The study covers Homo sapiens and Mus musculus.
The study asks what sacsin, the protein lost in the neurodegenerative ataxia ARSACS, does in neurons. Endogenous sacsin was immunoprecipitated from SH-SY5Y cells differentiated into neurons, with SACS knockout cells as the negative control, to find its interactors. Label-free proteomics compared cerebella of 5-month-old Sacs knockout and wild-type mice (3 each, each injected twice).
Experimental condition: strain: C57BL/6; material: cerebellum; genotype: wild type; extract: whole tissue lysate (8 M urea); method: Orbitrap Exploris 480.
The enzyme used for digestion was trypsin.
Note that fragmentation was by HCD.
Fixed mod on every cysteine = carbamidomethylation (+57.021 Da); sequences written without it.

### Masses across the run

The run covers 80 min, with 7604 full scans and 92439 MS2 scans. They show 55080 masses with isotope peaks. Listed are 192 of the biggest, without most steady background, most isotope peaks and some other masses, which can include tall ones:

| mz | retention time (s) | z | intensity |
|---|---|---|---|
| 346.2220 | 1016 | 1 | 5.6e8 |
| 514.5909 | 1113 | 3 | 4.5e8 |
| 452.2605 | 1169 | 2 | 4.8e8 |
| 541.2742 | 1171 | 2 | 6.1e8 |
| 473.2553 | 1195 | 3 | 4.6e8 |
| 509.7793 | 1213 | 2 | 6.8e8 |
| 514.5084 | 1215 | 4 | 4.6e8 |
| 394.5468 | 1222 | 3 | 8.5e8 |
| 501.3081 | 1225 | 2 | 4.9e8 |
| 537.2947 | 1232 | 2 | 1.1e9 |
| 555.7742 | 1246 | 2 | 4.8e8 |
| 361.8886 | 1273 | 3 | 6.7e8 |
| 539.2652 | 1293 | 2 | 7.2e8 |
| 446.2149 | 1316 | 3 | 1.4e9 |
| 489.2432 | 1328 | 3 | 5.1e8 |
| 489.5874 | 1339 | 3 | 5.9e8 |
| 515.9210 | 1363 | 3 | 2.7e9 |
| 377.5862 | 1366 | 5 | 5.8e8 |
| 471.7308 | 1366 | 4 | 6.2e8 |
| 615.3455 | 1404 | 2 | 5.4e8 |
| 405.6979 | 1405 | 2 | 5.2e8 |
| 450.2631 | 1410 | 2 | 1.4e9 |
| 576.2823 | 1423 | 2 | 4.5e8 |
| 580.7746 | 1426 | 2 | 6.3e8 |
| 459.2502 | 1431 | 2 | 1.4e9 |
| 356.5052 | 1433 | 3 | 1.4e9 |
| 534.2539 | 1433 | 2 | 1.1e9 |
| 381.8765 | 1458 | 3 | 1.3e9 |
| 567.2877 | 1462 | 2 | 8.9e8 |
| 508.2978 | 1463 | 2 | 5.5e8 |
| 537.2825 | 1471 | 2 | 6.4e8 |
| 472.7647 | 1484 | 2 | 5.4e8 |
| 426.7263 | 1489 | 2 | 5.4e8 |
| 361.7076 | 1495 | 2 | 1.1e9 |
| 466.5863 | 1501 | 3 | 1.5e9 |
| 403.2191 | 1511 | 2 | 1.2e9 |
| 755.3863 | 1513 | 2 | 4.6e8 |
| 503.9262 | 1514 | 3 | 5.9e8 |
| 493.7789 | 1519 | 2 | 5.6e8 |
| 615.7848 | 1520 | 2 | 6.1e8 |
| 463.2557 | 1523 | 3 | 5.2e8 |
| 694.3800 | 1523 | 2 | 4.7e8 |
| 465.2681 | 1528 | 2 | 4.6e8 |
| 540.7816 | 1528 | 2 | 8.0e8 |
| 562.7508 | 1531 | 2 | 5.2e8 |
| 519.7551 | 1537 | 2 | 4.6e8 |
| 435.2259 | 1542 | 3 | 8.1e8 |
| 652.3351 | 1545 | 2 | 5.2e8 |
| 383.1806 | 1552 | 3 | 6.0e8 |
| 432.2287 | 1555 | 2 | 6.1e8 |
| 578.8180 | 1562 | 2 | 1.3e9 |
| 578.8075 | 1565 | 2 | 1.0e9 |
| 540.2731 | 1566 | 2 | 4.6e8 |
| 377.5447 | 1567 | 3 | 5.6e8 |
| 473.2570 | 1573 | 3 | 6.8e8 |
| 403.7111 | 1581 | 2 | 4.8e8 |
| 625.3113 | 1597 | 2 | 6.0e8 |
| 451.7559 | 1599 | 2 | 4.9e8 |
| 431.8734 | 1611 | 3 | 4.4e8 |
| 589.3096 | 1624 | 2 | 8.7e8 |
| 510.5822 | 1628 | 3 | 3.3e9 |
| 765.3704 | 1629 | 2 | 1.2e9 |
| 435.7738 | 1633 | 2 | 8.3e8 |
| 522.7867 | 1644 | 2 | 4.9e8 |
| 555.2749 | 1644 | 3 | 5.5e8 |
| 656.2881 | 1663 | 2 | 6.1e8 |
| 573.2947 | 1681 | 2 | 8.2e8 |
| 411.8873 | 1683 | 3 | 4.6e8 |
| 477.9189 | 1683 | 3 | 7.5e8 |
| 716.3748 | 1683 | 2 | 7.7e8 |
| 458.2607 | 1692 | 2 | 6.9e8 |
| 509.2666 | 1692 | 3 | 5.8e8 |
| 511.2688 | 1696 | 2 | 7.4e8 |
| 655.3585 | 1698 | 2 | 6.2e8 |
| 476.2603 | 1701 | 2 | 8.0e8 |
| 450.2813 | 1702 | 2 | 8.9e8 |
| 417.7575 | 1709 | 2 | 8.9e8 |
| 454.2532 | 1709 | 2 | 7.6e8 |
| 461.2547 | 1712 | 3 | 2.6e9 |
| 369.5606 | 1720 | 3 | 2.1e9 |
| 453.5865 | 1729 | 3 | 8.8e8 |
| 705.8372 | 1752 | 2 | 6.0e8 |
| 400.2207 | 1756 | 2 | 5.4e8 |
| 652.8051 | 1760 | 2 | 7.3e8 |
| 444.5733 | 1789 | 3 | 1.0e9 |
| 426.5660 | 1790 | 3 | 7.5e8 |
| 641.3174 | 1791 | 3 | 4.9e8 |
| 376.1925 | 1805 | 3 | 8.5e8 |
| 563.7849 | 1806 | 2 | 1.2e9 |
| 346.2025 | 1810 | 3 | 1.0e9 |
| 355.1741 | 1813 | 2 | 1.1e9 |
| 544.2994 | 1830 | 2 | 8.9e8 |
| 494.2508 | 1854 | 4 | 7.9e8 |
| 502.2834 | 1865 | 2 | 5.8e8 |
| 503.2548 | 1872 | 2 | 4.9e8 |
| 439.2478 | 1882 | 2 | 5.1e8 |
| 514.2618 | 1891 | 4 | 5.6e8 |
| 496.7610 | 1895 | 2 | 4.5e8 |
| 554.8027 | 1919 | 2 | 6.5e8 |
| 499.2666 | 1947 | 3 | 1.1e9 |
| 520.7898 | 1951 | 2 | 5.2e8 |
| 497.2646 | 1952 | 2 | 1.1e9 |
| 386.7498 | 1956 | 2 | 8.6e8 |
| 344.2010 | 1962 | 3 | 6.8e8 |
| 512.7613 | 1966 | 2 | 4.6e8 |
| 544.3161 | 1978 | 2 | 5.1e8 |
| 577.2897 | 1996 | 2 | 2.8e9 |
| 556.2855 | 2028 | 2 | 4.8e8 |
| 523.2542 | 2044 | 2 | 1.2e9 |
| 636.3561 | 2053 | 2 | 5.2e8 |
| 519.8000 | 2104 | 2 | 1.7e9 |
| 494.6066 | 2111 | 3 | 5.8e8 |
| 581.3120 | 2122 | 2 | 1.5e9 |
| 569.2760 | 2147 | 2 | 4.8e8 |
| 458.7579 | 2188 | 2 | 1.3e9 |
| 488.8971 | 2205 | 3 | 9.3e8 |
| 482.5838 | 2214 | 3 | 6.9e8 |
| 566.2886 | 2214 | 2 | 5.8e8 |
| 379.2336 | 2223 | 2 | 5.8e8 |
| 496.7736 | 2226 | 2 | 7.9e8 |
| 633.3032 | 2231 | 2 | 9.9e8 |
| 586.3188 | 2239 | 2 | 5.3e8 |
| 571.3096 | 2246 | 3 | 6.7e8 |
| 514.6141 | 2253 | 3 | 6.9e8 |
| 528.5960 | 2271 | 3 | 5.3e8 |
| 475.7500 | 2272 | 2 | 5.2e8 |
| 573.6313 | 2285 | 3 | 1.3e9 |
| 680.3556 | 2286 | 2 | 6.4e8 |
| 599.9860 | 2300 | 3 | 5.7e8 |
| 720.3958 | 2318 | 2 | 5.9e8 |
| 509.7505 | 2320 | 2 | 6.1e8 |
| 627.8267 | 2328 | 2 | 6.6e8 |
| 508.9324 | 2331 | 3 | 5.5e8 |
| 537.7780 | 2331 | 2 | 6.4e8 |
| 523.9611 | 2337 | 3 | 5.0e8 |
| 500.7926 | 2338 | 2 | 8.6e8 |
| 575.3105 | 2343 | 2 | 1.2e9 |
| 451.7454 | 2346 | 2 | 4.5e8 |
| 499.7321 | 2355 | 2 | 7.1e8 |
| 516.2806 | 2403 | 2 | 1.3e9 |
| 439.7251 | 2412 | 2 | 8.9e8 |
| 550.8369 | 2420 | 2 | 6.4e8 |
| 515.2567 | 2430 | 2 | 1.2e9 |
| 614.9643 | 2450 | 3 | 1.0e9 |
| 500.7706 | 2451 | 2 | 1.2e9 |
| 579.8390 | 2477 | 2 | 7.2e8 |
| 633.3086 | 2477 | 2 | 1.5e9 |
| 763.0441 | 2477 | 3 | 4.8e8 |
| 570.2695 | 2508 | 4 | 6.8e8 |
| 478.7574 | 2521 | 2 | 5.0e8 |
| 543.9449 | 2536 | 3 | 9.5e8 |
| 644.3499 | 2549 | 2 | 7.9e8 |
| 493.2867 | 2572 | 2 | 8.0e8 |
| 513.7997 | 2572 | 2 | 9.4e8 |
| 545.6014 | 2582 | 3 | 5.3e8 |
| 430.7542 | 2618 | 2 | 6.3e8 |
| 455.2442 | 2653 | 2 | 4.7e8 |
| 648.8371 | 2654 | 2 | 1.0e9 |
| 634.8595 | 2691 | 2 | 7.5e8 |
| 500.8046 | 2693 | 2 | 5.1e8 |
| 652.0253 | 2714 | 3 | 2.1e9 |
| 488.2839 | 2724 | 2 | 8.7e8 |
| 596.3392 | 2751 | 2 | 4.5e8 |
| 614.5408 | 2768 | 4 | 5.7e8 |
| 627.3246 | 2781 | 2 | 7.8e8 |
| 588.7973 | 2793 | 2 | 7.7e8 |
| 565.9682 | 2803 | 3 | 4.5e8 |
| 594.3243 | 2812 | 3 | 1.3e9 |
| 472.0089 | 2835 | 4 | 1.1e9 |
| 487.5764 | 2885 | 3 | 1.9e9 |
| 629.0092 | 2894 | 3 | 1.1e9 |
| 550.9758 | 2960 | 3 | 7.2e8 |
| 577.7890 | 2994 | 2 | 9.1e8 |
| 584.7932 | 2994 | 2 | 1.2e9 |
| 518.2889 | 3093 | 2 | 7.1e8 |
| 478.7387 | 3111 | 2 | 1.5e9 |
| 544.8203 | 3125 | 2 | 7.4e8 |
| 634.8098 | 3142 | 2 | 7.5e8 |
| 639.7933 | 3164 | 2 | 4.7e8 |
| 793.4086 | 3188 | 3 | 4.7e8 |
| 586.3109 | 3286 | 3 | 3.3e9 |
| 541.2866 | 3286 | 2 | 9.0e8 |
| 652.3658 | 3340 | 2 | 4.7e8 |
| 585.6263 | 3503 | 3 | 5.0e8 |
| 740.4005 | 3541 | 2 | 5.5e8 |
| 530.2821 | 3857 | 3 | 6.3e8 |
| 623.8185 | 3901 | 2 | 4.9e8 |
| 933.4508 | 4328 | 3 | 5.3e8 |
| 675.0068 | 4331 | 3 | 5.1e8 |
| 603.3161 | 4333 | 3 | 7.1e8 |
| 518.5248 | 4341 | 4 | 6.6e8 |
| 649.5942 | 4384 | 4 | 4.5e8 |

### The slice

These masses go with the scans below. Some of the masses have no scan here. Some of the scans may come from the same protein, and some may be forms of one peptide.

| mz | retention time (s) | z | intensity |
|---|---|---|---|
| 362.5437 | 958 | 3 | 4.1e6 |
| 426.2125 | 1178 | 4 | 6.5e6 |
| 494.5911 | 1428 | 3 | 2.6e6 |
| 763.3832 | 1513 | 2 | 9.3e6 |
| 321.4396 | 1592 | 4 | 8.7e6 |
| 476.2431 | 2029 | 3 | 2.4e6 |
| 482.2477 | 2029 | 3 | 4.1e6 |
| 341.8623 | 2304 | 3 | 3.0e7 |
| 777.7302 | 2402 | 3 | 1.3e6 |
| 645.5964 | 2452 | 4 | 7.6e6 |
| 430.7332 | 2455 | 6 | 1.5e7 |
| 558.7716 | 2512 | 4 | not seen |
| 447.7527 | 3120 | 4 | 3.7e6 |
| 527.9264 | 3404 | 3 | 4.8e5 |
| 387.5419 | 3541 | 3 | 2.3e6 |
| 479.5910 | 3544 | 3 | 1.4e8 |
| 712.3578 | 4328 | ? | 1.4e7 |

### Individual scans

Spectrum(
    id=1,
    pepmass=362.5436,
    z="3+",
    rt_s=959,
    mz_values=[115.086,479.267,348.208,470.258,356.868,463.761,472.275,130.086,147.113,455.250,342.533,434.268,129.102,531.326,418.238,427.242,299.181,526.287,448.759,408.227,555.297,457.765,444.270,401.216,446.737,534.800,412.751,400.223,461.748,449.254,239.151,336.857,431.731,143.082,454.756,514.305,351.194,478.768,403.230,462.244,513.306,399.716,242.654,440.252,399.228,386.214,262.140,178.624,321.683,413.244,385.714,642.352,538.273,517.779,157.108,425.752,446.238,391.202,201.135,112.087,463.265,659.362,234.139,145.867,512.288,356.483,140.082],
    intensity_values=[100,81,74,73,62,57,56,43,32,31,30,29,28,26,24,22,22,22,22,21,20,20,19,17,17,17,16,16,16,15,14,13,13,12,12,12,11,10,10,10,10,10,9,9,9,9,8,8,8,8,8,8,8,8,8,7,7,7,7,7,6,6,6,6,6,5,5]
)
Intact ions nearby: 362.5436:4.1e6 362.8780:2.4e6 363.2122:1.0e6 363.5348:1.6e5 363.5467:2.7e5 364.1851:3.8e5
Best candidate: (carb)-VRQQIRDK, probability 0.85
Ions assigned:
147.11 y(1)
262.14 y(2)
418.24 y(3)
531.33 y(4)
472.28 y(7)^2
143.08 b(1)
299.18 b(2)
427.24 b(3)
555.30 b(4)
412.75 b(6)^2
470.26 b(7)^2
129.10 y(1)-H2O
130.09 y(1)-NH3
400.22 y(3)-H2O
401.22 y(3)-NH3
513.31 y(4)-H2O
514.31 y(4)-NH3
642.35 y(5)-NH3
321.68 y(5)-NH3^2
385.71 y(6)-NH3^2
463.27 y(7)-H2O^2
463.76 y(7)-NH3^2
538.27 b(4)-NH3
461.75 b(7)-NH3^2
115.09 a(1)
356.87 p-NH3^3
112.09 immonium R-NH3

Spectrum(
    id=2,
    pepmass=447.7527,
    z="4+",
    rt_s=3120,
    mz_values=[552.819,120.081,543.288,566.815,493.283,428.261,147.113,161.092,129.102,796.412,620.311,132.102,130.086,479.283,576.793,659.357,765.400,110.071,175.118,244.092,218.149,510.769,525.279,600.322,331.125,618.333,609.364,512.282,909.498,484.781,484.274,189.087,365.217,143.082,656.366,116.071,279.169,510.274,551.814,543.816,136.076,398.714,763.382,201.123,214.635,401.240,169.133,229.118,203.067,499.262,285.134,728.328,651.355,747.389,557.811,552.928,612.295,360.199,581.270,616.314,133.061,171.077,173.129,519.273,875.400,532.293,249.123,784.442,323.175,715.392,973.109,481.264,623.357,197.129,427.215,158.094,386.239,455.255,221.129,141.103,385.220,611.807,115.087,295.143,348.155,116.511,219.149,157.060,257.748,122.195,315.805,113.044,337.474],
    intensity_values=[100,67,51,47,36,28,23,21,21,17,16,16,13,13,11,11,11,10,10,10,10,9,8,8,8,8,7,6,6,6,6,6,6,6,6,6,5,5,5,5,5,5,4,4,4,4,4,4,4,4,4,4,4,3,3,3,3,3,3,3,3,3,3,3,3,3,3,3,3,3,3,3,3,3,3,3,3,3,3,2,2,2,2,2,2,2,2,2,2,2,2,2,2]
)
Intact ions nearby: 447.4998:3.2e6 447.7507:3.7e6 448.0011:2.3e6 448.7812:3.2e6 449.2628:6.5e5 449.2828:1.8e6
Best candidate: RVEFLRPSFIDGT(-h2o)IR, probability 0.85
Ions assigned:
175.12 y(1)
428.26 y(4)
214.64 y(4)^2
543.29 y(5)
656.37 y(6)
385.22 b(3)
532.29 b(4)
401.24 b(6)^2
493.28 b(8)^2
566.82 b(9)^2
623.36 b(10)^2
158.09 y(1)-NH3
525.28 y(5)-H2O
120.08 b(2)-NH3^2
784.44 b(6)-NH3
484.27 b(8)-H2O^2
557.81 b(9)-H2O^2

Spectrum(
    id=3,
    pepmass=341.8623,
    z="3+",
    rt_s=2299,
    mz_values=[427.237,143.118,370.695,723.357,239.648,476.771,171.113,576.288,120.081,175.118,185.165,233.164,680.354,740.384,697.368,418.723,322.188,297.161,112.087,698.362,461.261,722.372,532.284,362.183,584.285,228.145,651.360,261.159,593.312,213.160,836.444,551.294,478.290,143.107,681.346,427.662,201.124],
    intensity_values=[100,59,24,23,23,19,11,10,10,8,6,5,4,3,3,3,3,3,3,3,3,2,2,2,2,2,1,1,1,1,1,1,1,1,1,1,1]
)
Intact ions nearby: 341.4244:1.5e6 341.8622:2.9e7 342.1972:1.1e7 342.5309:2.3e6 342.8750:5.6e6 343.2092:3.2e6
Best candidate: AVIFDRFR, probability 0.99
Ions assigned:
175.12 y(1)
322.19 y(2)
478.29 y(3)
239.65 y(3)^2
593.31 y(4)
297.16 y(4)^2
740.38 y(5)
370.70 y(5)^2
427.24 y(6)^2
476.77 y(7)^2
171.11 b(2)
461.26 y(3)-NH3
576.29 y(4)-NH3
722.37 y(5)-H2O
723.36 y(5)-NH3
362.18 y(5)-NH3^2
836.44 y(6)-NH3
418.72 y(6)-NH3^2
143.12 a(2)
185.17 int VI-CO
213.16 int VI
233.16 int IF-CO
261.16 int IF
532.28 int IFDR
112.09 immonium R-NH3
120.08 immonium F

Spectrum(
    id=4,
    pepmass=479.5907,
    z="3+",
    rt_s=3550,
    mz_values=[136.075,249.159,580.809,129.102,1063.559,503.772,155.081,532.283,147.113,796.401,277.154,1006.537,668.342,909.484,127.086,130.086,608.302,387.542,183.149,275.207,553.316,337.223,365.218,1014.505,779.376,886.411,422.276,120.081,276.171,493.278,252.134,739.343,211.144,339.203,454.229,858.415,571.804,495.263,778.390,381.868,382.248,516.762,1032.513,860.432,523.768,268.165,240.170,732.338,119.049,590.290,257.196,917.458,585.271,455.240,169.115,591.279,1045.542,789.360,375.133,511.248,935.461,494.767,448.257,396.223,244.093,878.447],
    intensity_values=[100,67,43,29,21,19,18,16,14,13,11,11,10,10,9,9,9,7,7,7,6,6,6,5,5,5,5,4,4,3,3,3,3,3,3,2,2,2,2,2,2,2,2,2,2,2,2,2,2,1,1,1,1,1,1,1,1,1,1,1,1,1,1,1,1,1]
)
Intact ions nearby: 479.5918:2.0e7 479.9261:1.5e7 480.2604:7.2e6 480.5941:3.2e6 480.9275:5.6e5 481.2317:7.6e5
Best candidate: YLPGPLQDMFKK, probability 0.99
Ions assigned:
147.11 y(1)
275.21 y(2)
422.28 y(3)
553.32 y(4)
668.34 y(5)
796.40 y(6)
909.48 y(7)
1006.54 y(8)
503.77 y(8)^2
1063.56 y(9)
532.28 y(9)^2
580.81 y(10)^2
387.54 y(10)^3
277.15 b(2)
129.10 y(1)-H2O
130.09 y(1)-NH3
257.20 y(2)-H2O
778.39 y(6)-H2O
779.38 y(6)-NH3
494.77 y(8)-H2O^2
495.26 y(8)-NH3^2
1045.54 y(9)-H2O
523.77 y(9)-NH3^2
571.80 y(10)-H2O^2
249.16 a(2)
127.09 int PG-CO
155.08 int PG
183.15 int LP-CO
211.14 int LP
244.09 int QD
252.13 int PGP
268.17 int LPG
276.17 int FK
339.20 int PLQ
365.22 int LPGP
375.13 int QDM
396.22 int GPLQ
454.23 int PLQD
493.28 int PGPLQ
585.27 int PLQDM
608.30 int PGPLQD
732.34 int PLQDMF
120.08 immonium F
136.08 immonium Y

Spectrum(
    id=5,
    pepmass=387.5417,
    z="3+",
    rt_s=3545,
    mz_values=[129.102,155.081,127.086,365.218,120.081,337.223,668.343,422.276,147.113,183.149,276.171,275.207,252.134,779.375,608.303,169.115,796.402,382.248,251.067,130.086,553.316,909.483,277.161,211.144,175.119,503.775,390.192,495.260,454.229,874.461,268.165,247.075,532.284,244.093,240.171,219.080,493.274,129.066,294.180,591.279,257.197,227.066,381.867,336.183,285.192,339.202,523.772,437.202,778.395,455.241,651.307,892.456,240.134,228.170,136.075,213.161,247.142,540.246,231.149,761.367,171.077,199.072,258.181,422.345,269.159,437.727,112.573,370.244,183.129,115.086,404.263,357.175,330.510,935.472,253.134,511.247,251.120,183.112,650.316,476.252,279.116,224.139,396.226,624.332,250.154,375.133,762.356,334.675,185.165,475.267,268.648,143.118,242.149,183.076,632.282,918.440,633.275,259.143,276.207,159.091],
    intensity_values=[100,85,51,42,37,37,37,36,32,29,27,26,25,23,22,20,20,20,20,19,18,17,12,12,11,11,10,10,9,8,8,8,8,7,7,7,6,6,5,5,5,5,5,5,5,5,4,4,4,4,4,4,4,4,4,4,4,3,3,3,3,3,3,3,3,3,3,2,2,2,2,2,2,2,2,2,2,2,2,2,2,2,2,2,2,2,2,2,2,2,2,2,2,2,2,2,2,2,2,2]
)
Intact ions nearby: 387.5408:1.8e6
Compared with scan 4, this peptide measures about 276.15 Da lighter. Recurring here: scan 4's y(2), y(3), y(4), y(5), y(6), y(7), y(8)^2 and y(9)^2.
Best candidate: PGPLQDMFKK, probability 0.99
Ions assigned:
147.11 y(1)
275.21 y(2)
422.28 y(3)
553.32 y(4)
277.16 y(4)^2
668.34 y(5)
334.68 y(5)^2
796.40 y(6)
909.48 y(7)
503.78 y(8)^2
336.18 y(8)^3
532.28 y(9)^2
155.08 b(2)
252.13 b(3)
365.22 b(4)
493.27 b(5)
608.30 b(6)
129.10 y(1)-H2O
130.09 y(1)-NH3
257.20 y(2)-H2O
258.18 y(2)-NH3
404.26 y(3)-H2O
268.65 y(4)-NH3^2
778.40 y(6)-H2O
779.38 y(6)-NH3
390.19 y(6)-NH3^2
892.46 y(7)-NH3
495.26 y(8)-NH3^2
523.77 y(9)-NH3^2
475.27 b(5)-H2O
476.25 b(5)-NH3
591.28 b(6)-NH3
127.09 a(2)
224.14 a(3)
337.22 a(4)
381.87 p-NH3^3
183.15 int PL-CO
211.14 int PL
219.08 int DM-CO
242.15 int LQ
244.09 int QD
247.08 int DM
251.12 int MF-CO
268.17 int GPL
276.17 int FK
279.12 int MF
339.20 int PLQ
357.18 int LQD
375.13 int QDM
396.23 int GPLQ
454.23 int PLQD
120.08 immonium F

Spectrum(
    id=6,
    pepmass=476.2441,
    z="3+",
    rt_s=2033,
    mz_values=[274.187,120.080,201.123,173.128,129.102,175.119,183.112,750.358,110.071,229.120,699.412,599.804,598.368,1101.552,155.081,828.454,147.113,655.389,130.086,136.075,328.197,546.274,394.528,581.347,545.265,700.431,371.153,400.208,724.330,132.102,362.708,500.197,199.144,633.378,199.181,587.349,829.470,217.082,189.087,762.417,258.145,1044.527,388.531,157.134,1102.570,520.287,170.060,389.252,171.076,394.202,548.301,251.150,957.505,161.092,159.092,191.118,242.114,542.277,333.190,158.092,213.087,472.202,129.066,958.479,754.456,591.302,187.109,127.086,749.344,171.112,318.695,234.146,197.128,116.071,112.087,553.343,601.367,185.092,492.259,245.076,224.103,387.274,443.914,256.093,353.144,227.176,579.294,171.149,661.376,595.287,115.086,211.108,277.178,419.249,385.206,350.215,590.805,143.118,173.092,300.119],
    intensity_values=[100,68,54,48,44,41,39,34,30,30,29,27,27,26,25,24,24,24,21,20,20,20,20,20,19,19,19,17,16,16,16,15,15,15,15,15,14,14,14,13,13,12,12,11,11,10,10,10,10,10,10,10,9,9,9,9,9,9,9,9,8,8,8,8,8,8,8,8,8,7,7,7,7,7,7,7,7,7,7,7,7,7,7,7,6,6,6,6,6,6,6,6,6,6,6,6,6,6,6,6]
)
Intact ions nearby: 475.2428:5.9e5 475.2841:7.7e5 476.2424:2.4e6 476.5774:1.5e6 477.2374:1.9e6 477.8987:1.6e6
Best candidate: LDPGSEETQT(-h2o)LVR, probability 0.85
Ions assigned:
175.12 y(1)
274.19 y(2)
387.27 y(3)
598.37 y(5)
699.41 y(6)
350.22 y(6)^2
828.45 y(7)
957.51 y(8)
1044.53 y(9)
1101.55 y(10)
599.80 y(11)^2
400.21 y(11)^3
229.12 b(2)
158.09 y(1)-NH3
581.35 y(5)-NH3
542.28 y(10)-H2O^2
590.81 y(11)-H2O^2
591.30 y(11)-NH3^2
211.11 b(2)-H2O
201.12 a(2)
224.10 int PGS-H2O
242.11 int PGS
371.15 int PGSE
500.20 int PGSEE
112.09 immonium R-NH3

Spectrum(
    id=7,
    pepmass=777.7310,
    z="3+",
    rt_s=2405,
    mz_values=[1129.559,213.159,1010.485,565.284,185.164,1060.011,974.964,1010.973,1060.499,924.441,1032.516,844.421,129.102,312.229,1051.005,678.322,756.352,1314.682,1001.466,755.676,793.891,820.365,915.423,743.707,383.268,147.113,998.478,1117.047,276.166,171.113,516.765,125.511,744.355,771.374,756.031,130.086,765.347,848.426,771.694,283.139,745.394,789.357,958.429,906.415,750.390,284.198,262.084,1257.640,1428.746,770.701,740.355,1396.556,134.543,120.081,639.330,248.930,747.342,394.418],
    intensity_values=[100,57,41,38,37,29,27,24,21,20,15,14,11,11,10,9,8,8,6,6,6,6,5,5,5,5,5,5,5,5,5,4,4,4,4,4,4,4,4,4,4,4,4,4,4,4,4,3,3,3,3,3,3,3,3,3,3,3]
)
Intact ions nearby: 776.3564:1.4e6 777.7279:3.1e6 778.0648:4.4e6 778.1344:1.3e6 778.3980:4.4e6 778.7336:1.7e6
Best candidate: VLVATCTSANGKPPSAVSWETR, probability 0.99
Ions assigned:
276.17 y(2)
678.32 y(5)
848.43 y(7)
1032.52 y(9)
516.77 y(9)^2
1129.56 y(10)
565.28 y(10)^2
1257.64 y(11)
1314.68 y(12)
1428.75 y(13)
750.39 y(14)^2
793.89 y(15)^2
844.42 y(16)^2
924.44 y(17)^2
974.96 y(18)^2
1010.49 y(19)^2
1060.01 y(20)^2
213.16 b(2)
312.23 b(3)
383.27 b(4)
745.39 b(7)
915.42 y(17)-H2O^2
1001.47 y(19)-H2O^2
1051.01 y(20)-H2O^2
185.16 a(2)
171.11 int VA
262.08 int TC
284.20 int LVA

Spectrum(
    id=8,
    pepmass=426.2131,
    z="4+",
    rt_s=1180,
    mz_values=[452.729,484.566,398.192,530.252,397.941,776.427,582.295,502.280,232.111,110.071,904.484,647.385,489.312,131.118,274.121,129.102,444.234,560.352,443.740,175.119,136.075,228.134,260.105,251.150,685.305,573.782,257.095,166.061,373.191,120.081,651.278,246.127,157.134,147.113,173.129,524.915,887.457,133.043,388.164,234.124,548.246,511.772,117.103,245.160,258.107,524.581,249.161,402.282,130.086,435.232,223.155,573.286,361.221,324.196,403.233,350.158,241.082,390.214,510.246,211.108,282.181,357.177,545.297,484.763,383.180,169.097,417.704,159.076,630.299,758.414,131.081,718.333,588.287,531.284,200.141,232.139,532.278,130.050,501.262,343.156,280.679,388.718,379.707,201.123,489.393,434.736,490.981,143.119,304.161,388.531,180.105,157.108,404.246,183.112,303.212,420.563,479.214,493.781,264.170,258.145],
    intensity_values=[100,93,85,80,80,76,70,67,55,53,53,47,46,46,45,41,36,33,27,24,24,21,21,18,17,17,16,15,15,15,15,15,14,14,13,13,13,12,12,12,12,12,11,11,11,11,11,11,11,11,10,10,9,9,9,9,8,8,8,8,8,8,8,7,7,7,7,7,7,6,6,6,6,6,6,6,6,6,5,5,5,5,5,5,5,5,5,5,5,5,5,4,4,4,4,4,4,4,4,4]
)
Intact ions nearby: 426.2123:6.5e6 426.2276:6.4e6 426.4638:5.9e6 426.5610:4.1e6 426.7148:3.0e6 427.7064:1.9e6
Best candidate: LHFERDSREEVER, probability 0.95
Ions assigned:
175.12 y(1)
304.16 y(2)
403.23 y(3)
532.28 y(4)
452.73 y(7)^2
510.25 y(8)^2
588.29 y(9)^2
484.57 y(11)^3
530.25 y(12)^3
397.94 y(12)^4
251.15 b(2)
157.11 y(1)-H2O
223.16 a(2)
548.25 int FERD
110.07 immonium H
120.08 immonium F
398.19 y(12)^4 M+1
Apparently also in the isolation window: LCVQESASVRK, charge 3, m/z 426.23; its peaks: y(1) 147.11, b(2) 274.12, y(2) 303.21, b(3) 373.19, y(3) 402.28, y(4) 489.31, y(5) 560.35, y(6) 647.39, y(7) 776.43, y(8) 904.48

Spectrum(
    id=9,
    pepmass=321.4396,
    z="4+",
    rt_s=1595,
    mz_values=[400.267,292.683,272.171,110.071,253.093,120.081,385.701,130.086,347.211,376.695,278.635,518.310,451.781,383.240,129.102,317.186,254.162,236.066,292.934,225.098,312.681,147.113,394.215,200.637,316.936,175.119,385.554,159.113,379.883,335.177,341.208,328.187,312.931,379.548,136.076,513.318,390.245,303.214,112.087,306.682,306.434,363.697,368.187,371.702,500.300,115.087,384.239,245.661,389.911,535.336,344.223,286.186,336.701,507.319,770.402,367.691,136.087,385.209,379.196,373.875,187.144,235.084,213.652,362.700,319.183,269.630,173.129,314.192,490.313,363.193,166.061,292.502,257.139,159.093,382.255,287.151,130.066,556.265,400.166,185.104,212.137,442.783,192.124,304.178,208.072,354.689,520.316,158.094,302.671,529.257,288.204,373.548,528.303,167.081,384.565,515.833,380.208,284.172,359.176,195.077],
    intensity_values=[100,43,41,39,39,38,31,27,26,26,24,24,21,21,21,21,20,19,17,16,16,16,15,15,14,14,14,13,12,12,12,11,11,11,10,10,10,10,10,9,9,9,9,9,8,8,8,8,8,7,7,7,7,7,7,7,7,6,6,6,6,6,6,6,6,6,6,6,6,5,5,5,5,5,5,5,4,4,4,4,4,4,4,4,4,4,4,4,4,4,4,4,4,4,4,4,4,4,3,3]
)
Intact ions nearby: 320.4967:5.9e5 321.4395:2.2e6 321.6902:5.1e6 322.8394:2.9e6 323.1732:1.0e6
Best candidate: DHFRLTIPRK, probability 0.99
Ions assigned:
147.11 y(1)
303.21 y(2)
400.27 y(3)
200.64 y(3)^2
515.83 y(8)^2
344.22 y(8)^3
389.91 y(9)^3
292.68 y(9)^4
253.09 b(2)
400.17 b(3)
556.27 b(4)
278.64 b(4)^2
335.18 b(5)^2
770.40 b(6)
385.70 b(6)^2
379.55 b(9)^3
129.10 y(1)-H2O
130.09 y(1)-NH3
286.19 y(2)-NH3
382.26 y(3)-H2O
383.24 y(3)-NH3
192.12 y(3)-NH3^2
507.32 y(8)-NH3^2
235.08 b(2)-H2O
269.63 b(4)-H2O^2
376.70 b(6)-H2O^2
225.10 a(2)
316.94 p-H2O^4
317.19 p-NH3^4
254.16 int PR
304.18 int FR
518.31 int FRLT
110.07 immonium H
112.09 immonium R-NH3
120.08 immonium F
292.93 y(9)^4 M+1
379.88 b(9)^3 M+1
390.25 y(9)^3 M+1

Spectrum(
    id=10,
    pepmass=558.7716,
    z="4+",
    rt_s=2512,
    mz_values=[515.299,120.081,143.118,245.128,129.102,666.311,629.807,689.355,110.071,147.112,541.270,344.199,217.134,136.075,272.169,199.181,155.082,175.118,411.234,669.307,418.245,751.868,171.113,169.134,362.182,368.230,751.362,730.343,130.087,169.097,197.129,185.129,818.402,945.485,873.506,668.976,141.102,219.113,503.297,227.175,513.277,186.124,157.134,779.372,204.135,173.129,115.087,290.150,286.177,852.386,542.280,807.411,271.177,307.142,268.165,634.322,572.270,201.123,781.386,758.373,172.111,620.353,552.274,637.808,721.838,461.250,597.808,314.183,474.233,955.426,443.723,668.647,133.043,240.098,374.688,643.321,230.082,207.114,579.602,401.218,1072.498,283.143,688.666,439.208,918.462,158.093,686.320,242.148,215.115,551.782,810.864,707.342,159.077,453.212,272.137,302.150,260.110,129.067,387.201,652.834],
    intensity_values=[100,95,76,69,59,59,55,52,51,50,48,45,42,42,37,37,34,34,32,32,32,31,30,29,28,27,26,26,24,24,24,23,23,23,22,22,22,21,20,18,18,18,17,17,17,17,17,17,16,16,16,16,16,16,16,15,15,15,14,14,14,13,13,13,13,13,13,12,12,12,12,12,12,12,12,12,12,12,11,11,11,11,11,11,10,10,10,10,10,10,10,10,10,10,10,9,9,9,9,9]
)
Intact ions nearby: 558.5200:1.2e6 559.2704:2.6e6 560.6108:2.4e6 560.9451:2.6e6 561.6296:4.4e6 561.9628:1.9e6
Best candidate: APVDIHDAQAAAADEHLSICK, probability 0.99
Ions assigned:
147.11 y(1)
307.14 y(2)
620.35 y(5)
443.72 y(7)^2
1072.50 y(9)
572.27 y(10)^2
643.32 y(12)^2
707.34 y(13)^2
579.60 y(16)^3
688.67 y(19)^3
169.10 b(2)
268.17 b(3)
374.69 b(7)^2
474.23 b(9)^2
129.10 y(1)-H2O
130.09 y(1)-NH3
245.13 y(4)-H2O^2
730.34 b(7)-H2O
141.10 a(2)
110.07 immonium H
133.04 immonium C(cam)
Apparently also in the isolation window: LATM(ox)PPMVEGEGLASR, charge 3, m/z 558.94; its peaks: y(1) 175.12, b(2) 185.13, b(3) 286.18, y(5) 503.30, y(7) 689.36, y(8) 818.40

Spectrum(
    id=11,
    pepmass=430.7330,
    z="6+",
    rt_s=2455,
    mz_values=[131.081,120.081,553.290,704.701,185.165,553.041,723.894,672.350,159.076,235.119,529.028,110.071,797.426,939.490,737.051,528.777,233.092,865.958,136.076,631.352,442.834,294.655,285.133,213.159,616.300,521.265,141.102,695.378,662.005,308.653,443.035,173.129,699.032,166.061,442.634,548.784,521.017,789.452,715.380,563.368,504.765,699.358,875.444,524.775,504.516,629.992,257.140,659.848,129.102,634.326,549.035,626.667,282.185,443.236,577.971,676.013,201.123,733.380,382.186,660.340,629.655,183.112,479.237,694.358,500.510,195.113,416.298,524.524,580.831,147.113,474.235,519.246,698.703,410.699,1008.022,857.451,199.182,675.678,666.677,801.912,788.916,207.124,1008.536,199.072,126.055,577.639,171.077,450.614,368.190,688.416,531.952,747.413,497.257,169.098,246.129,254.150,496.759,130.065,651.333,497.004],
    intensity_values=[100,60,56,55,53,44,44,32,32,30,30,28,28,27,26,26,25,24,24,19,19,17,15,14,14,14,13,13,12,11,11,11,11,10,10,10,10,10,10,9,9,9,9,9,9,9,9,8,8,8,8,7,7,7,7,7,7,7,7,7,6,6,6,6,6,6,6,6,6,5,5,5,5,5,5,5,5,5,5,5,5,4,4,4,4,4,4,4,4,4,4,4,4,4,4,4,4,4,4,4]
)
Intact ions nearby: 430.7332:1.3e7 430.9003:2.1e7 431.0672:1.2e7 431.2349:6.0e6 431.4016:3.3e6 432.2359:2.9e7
Best candidate: VLSAPPHFHFGQTNRTPEFLRK, probability 0.99
Ions assigned:
147.11 y(1)
416.30 y(3)
563.37 y(4)
282.19 y(4)^2
580.83 y(9)^2
631.35 y(10)^2
695.38 y(11)^2
723.89 y(12)^2
797.43 y(13)^2
531.95 y(13)^3
865.96 y(14)^2
577.64 y(14)^3
939.49 y(15)^2
626.67 y(15)^3
1008.02 y(16)^2
672.35 y(16)^3
704.70 y(17)^3
737.05 y(18)^3
213.16 b(2)
629.99 b(17)^3
129.10 y(1)-H2O
715.38 y(12)-NH3^2
788.92 y(13)-NH3^2
857.45 y(14)-NH3^2
185.17 a(2)
382.19 int PHF
479.24 int PPHF
519.25 int PHFH
616.30 int PPHFH
110.07 immonium H
120.08 immonium F
577.97 y(14)^3 M+1

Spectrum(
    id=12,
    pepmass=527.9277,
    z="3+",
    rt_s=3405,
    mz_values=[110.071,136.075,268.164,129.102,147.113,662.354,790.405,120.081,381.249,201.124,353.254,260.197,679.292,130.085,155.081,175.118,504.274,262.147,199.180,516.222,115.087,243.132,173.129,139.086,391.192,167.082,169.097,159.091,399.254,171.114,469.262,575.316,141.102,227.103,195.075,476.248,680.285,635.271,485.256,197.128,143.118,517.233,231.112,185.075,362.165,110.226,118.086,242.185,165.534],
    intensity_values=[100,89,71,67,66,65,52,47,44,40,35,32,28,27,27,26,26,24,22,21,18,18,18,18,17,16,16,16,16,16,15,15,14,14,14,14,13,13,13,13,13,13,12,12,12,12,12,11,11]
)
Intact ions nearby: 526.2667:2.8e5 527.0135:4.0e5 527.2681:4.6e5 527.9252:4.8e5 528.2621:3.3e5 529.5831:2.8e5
Best candidate: CGGIQYLQSAIESR, probability 0.99
Ions assigned:
175.12 y(1)
262.15 y(2)
391.19 y(3)
504.27 y(4)
575.32 y(5)
662.35 y(6)
790.41 y(7)
516.22 b(5)
679.29 b(6)
136.08 immonium Y

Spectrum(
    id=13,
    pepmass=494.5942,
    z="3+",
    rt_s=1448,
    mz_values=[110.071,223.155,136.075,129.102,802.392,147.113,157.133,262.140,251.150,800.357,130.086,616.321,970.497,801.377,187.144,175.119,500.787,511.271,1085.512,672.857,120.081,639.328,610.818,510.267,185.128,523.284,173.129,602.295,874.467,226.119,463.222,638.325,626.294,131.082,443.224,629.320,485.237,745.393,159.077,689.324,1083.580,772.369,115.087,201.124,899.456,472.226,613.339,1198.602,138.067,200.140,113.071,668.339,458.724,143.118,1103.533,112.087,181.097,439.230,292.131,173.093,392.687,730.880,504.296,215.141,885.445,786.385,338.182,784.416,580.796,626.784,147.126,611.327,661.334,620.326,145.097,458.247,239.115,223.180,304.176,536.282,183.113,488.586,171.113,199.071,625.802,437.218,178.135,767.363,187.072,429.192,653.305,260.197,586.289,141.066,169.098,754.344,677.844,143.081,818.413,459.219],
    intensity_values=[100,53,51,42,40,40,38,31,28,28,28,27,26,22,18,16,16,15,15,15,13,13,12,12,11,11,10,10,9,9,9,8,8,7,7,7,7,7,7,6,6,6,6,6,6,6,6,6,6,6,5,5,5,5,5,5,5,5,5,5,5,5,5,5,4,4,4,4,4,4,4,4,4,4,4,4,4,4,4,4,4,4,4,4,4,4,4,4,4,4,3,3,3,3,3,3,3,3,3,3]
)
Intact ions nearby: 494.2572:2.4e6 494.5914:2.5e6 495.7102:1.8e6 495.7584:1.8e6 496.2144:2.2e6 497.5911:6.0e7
Best candidate: HIADVVRINSDDK, probability 0.99
Ions assigned:
147.11 y(1)
262.14 y(2)
523.28 y(9)^2
580.80 y(10)^2
616.32 y(11)^2
672.86 y(12)^2
251.15 b(2)
437.22 b(4)
536.28 b(5)
610.82 b(11)^2
668.34 b(12)^2
129.10 y(1)-H2O
130.09 y(1)-NH3
304.18 b(3)-H2O
500.79 b(9)-H2O^2
223.16 a(2)
488.59 p-H2O^3
110.07 immonium H
112.09 immonium R-NH3

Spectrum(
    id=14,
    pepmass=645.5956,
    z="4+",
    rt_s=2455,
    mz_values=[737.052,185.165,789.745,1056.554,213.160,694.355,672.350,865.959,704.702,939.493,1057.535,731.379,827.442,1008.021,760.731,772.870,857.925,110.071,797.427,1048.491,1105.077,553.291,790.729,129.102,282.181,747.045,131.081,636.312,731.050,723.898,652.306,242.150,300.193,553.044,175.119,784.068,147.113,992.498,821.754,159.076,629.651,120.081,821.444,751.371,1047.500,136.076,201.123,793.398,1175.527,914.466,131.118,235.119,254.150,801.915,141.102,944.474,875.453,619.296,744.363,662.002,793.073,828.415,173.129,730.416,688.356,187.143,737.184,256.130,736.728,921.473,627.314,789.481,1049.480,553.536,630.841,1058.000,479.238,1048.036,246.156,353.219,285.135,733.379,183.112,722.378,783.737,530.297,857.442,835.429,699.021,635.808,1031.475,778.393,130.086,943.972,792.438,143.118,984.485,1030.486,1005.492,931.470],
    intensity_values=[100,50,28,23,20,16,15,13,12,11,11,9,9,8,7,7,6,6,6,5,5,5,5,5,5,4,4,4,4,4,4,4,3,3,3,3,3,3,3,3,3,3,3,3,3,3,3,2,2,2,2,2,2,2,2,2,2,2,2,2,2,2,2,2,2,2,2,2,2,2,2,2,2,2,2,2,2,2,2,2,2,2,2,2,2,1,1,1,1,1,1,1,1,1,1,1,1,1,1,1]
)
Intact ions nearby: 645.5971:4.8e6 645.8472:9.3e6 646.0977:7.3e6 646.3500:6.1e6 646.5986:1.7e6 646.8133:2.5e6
The same neutral mass as scan 11, at another charge and at about the same time. Shared peaks include that scan's y(12)^2, y(13)^2, y(14)^2, y(15)^2, y(16)^2, y(16)^3, y(17)^3 and y(18)^3.
Best candidate: VLSAPPHFHFGQTNRTPEFLRK, probability 0.99
Ions assigned:
147.11 y(1)
723.90 y(12)^2
797.43 y(13)^2
865.96 y(14)^2
939.49 y(15)^2
1008.02 y(16)^2
672.35 y(16)^3
1056.55 y(17)^2
704.70 y(17)^3
1105.08 y(18)^2
737.05 y(18)^3
760.73 y(19)^3
789.75 y(20)^3
827.44 y(21)^3
213.16 b(2)
300.19 b(3)
129.10 y(1)-H2O
130.09 y(1)-NH3
857.44 y(14)-NH3^2
1048.04 y(17)-NH3^2
282.18 b(3)-H2O
353.22 b(4)-H2O
185.17 a(2)
131.08 int SA-CO
159.08 int SA
173.13 int LS-CO
183.11 int LS-H2O
201.12 int LS
235.12 int PH
256.13 int SAP
285.14 int HF
479.24 int PPHF
110.07 immonium H
120.08 immonium F

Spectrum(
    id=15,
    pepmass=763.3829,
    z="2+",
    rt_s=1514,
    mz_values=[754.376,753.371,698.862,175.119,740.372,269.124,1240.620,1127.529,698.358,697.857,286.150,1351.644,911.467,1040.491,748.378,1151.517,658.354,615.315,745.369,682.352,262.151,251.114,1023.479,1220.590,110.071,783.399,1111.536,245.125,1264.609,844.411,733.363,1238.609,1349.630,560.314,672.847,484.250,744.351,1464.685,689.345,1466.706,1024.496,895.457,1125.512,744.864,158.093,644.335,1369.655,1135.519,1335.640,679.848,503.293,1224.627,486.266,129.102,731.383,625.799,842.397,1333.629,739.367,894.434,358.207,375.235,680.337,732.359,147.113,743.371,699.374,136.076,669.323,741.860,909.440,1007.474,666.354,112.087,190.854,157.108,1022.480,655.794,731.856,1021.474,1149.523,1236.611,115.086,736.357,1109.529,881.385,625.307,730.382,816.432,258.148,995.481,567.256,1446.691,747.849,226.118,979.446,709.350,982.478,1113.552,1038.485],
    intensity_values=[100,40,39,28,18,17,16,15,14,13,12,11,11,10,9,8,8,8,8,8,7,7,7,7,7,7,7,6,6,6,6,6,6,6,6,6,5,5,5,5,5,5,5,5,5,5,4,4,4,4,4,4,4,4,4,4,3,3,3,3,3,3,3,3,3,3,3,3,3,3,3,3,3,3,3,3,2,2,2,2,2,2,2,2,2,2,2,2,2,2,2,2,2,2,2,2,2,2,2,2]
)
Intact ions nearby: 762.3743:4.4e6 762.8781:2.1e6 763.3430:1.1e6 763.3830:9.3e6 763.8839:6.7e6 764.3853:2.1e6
Best candidate: no peptide assigned

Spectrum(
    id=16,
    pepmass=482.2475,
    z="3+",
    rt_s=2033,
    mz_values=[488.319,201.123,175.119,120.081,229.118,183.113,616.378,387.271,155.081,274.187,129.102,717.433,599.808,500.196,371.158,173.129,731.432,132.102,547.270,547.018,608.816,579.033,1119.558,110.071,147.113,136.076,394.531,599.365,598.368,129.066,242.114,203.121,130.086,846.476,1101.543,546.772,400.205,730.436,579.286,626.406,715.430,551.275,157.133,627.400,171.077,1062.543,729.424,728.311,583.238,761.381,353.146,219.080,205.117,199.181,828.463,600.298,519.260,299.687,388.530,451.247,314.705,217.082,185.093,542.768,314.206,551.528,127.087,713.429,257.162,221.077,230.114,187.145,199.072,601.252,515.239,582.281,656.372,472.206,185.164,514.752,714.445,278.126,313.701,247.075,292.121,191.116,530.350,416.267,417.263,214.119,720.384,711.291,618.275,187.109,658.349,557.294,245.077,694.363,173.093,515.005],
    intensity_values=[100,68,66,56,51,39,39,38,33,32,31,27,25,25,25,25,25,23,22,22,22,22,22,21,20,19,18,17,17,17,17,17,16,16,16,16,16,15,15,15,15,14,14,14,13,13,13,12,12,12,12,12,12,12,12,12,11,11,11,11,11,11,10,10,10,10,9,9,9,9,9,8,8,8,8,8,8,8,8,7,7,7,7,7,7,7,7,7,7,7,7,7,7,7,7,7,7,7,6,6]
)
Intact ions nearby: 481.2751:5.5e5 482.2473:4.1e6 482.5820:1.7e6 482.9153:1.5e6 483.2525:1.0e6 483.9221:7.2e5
Compared with scan 6, this peptide measures about 18.01 Da heavier. The peaks in common include scan 6's b(2), y(1), y(2) and y(3). Moved by the same mass: that scan's y(5) to 616.38, y(6) to 717.43, y(7) to 846.48, y(9) to 1062.54, y(10) to 1119.56.
Best candidate: LDPGSEETQTLVR, probability 0.99
Ions assigned:
175.12 y(1)
274.19 y(2)
387.27 y(3)
488.32 y(4)
616.38 y(5)
717.43 y(6)
846.48 y(7)
1062.54 y(9)
1119.56 y(10)
608.82 y(11)^2
229.12 b(2)
728.31 b(7)
257.16 y(2)-NH3
598.37 y(5)-H2O
299.69 y(5)-H2O^2
828.46 y(7)-H2O
551.28 y(10)-H2O^2
599.81 y(11)-H2O^2
600.30 y(11)-NH3^2
201.12 a(2)
242.11 int PGS
314.21 int TLV
371.16 int PGSE
500.20 int PGSEE

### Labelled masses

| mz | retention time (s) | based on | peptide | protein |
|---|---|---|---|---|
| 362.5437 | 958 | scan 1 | (carb)-VRQQIRDK | Cplx2 |
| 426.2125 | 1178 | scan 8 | LHFERDSREEVER | Gnl1 |
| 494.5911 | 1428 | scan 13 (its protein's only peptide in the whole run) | HIADVVRINSDDK | Rab34 (rests on one peptide) |
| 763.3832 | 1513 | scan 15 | unlabelled | - |
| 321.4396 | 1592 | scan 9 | DHFRLTIPRK | Myo6 |
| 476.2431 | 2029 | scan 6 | LDPGSEETQT(-h2o)LVR | Eef1g |
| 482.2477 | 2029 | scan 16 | LDPGSEETQTLVR | Eef1g |
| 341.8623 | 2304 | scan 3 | AVIFDRFR | Phb1 |
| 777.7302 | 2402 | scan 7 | VLVATCTSANGKPPSAVSWETR | Nectin1 |
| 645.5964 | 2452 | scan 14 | VLSAPPHFHFGQTNRTPEFLRK | Eef1g |
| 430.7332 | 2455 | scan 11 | VLSAPPHFHFGQTNRTPEFLRK | Eef1g |
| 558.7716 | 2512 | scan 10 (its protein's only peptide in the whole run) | APVDIHDAQAAAADEHLSICK | Tab3 (rests on one peptide) |
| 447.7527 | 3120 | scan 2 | RVEFLRPSFIDGT(-h2o)IR | Nectin1 |
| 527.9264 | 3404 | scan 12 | CGGIQYLQSAIESR | Myo6 |
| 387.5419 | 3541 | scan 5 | PGPLQDMFKK | Cplx2 (or a close relative) |
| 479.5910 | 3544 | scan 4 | YLPGPLQDMFKK | Cplx2 (or a close relative) |
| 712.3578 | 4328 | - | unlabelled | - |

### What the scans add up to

- Scans 1, 4 and 5: 3 peptides of Complexin-2 (Cplx2, P84086). These scans cover residues 62-69 and 123-134 of its 134 residues. 2 of the peptides could also come from a close relative.
- Scans 2 and 7: 2 peptides of Nectin-1 (Nectin1, Q9JKF6). These scans cover residues 96-110 and 167-188 of its 515 residues.
- Scans 6, 11, 14 and 16: 2 peptides of Elongation factor 1-gamma (Eef1g, Q9D8N0). These scans cover residues 31-52 and 402-414 of its 437 residues.
- Scans 9 and 12: 2 peptides of Unconventional myosin-VI (Myo6, Q64331). These scans cover residues 553-562 and 1233-1246 of its 1262 residues.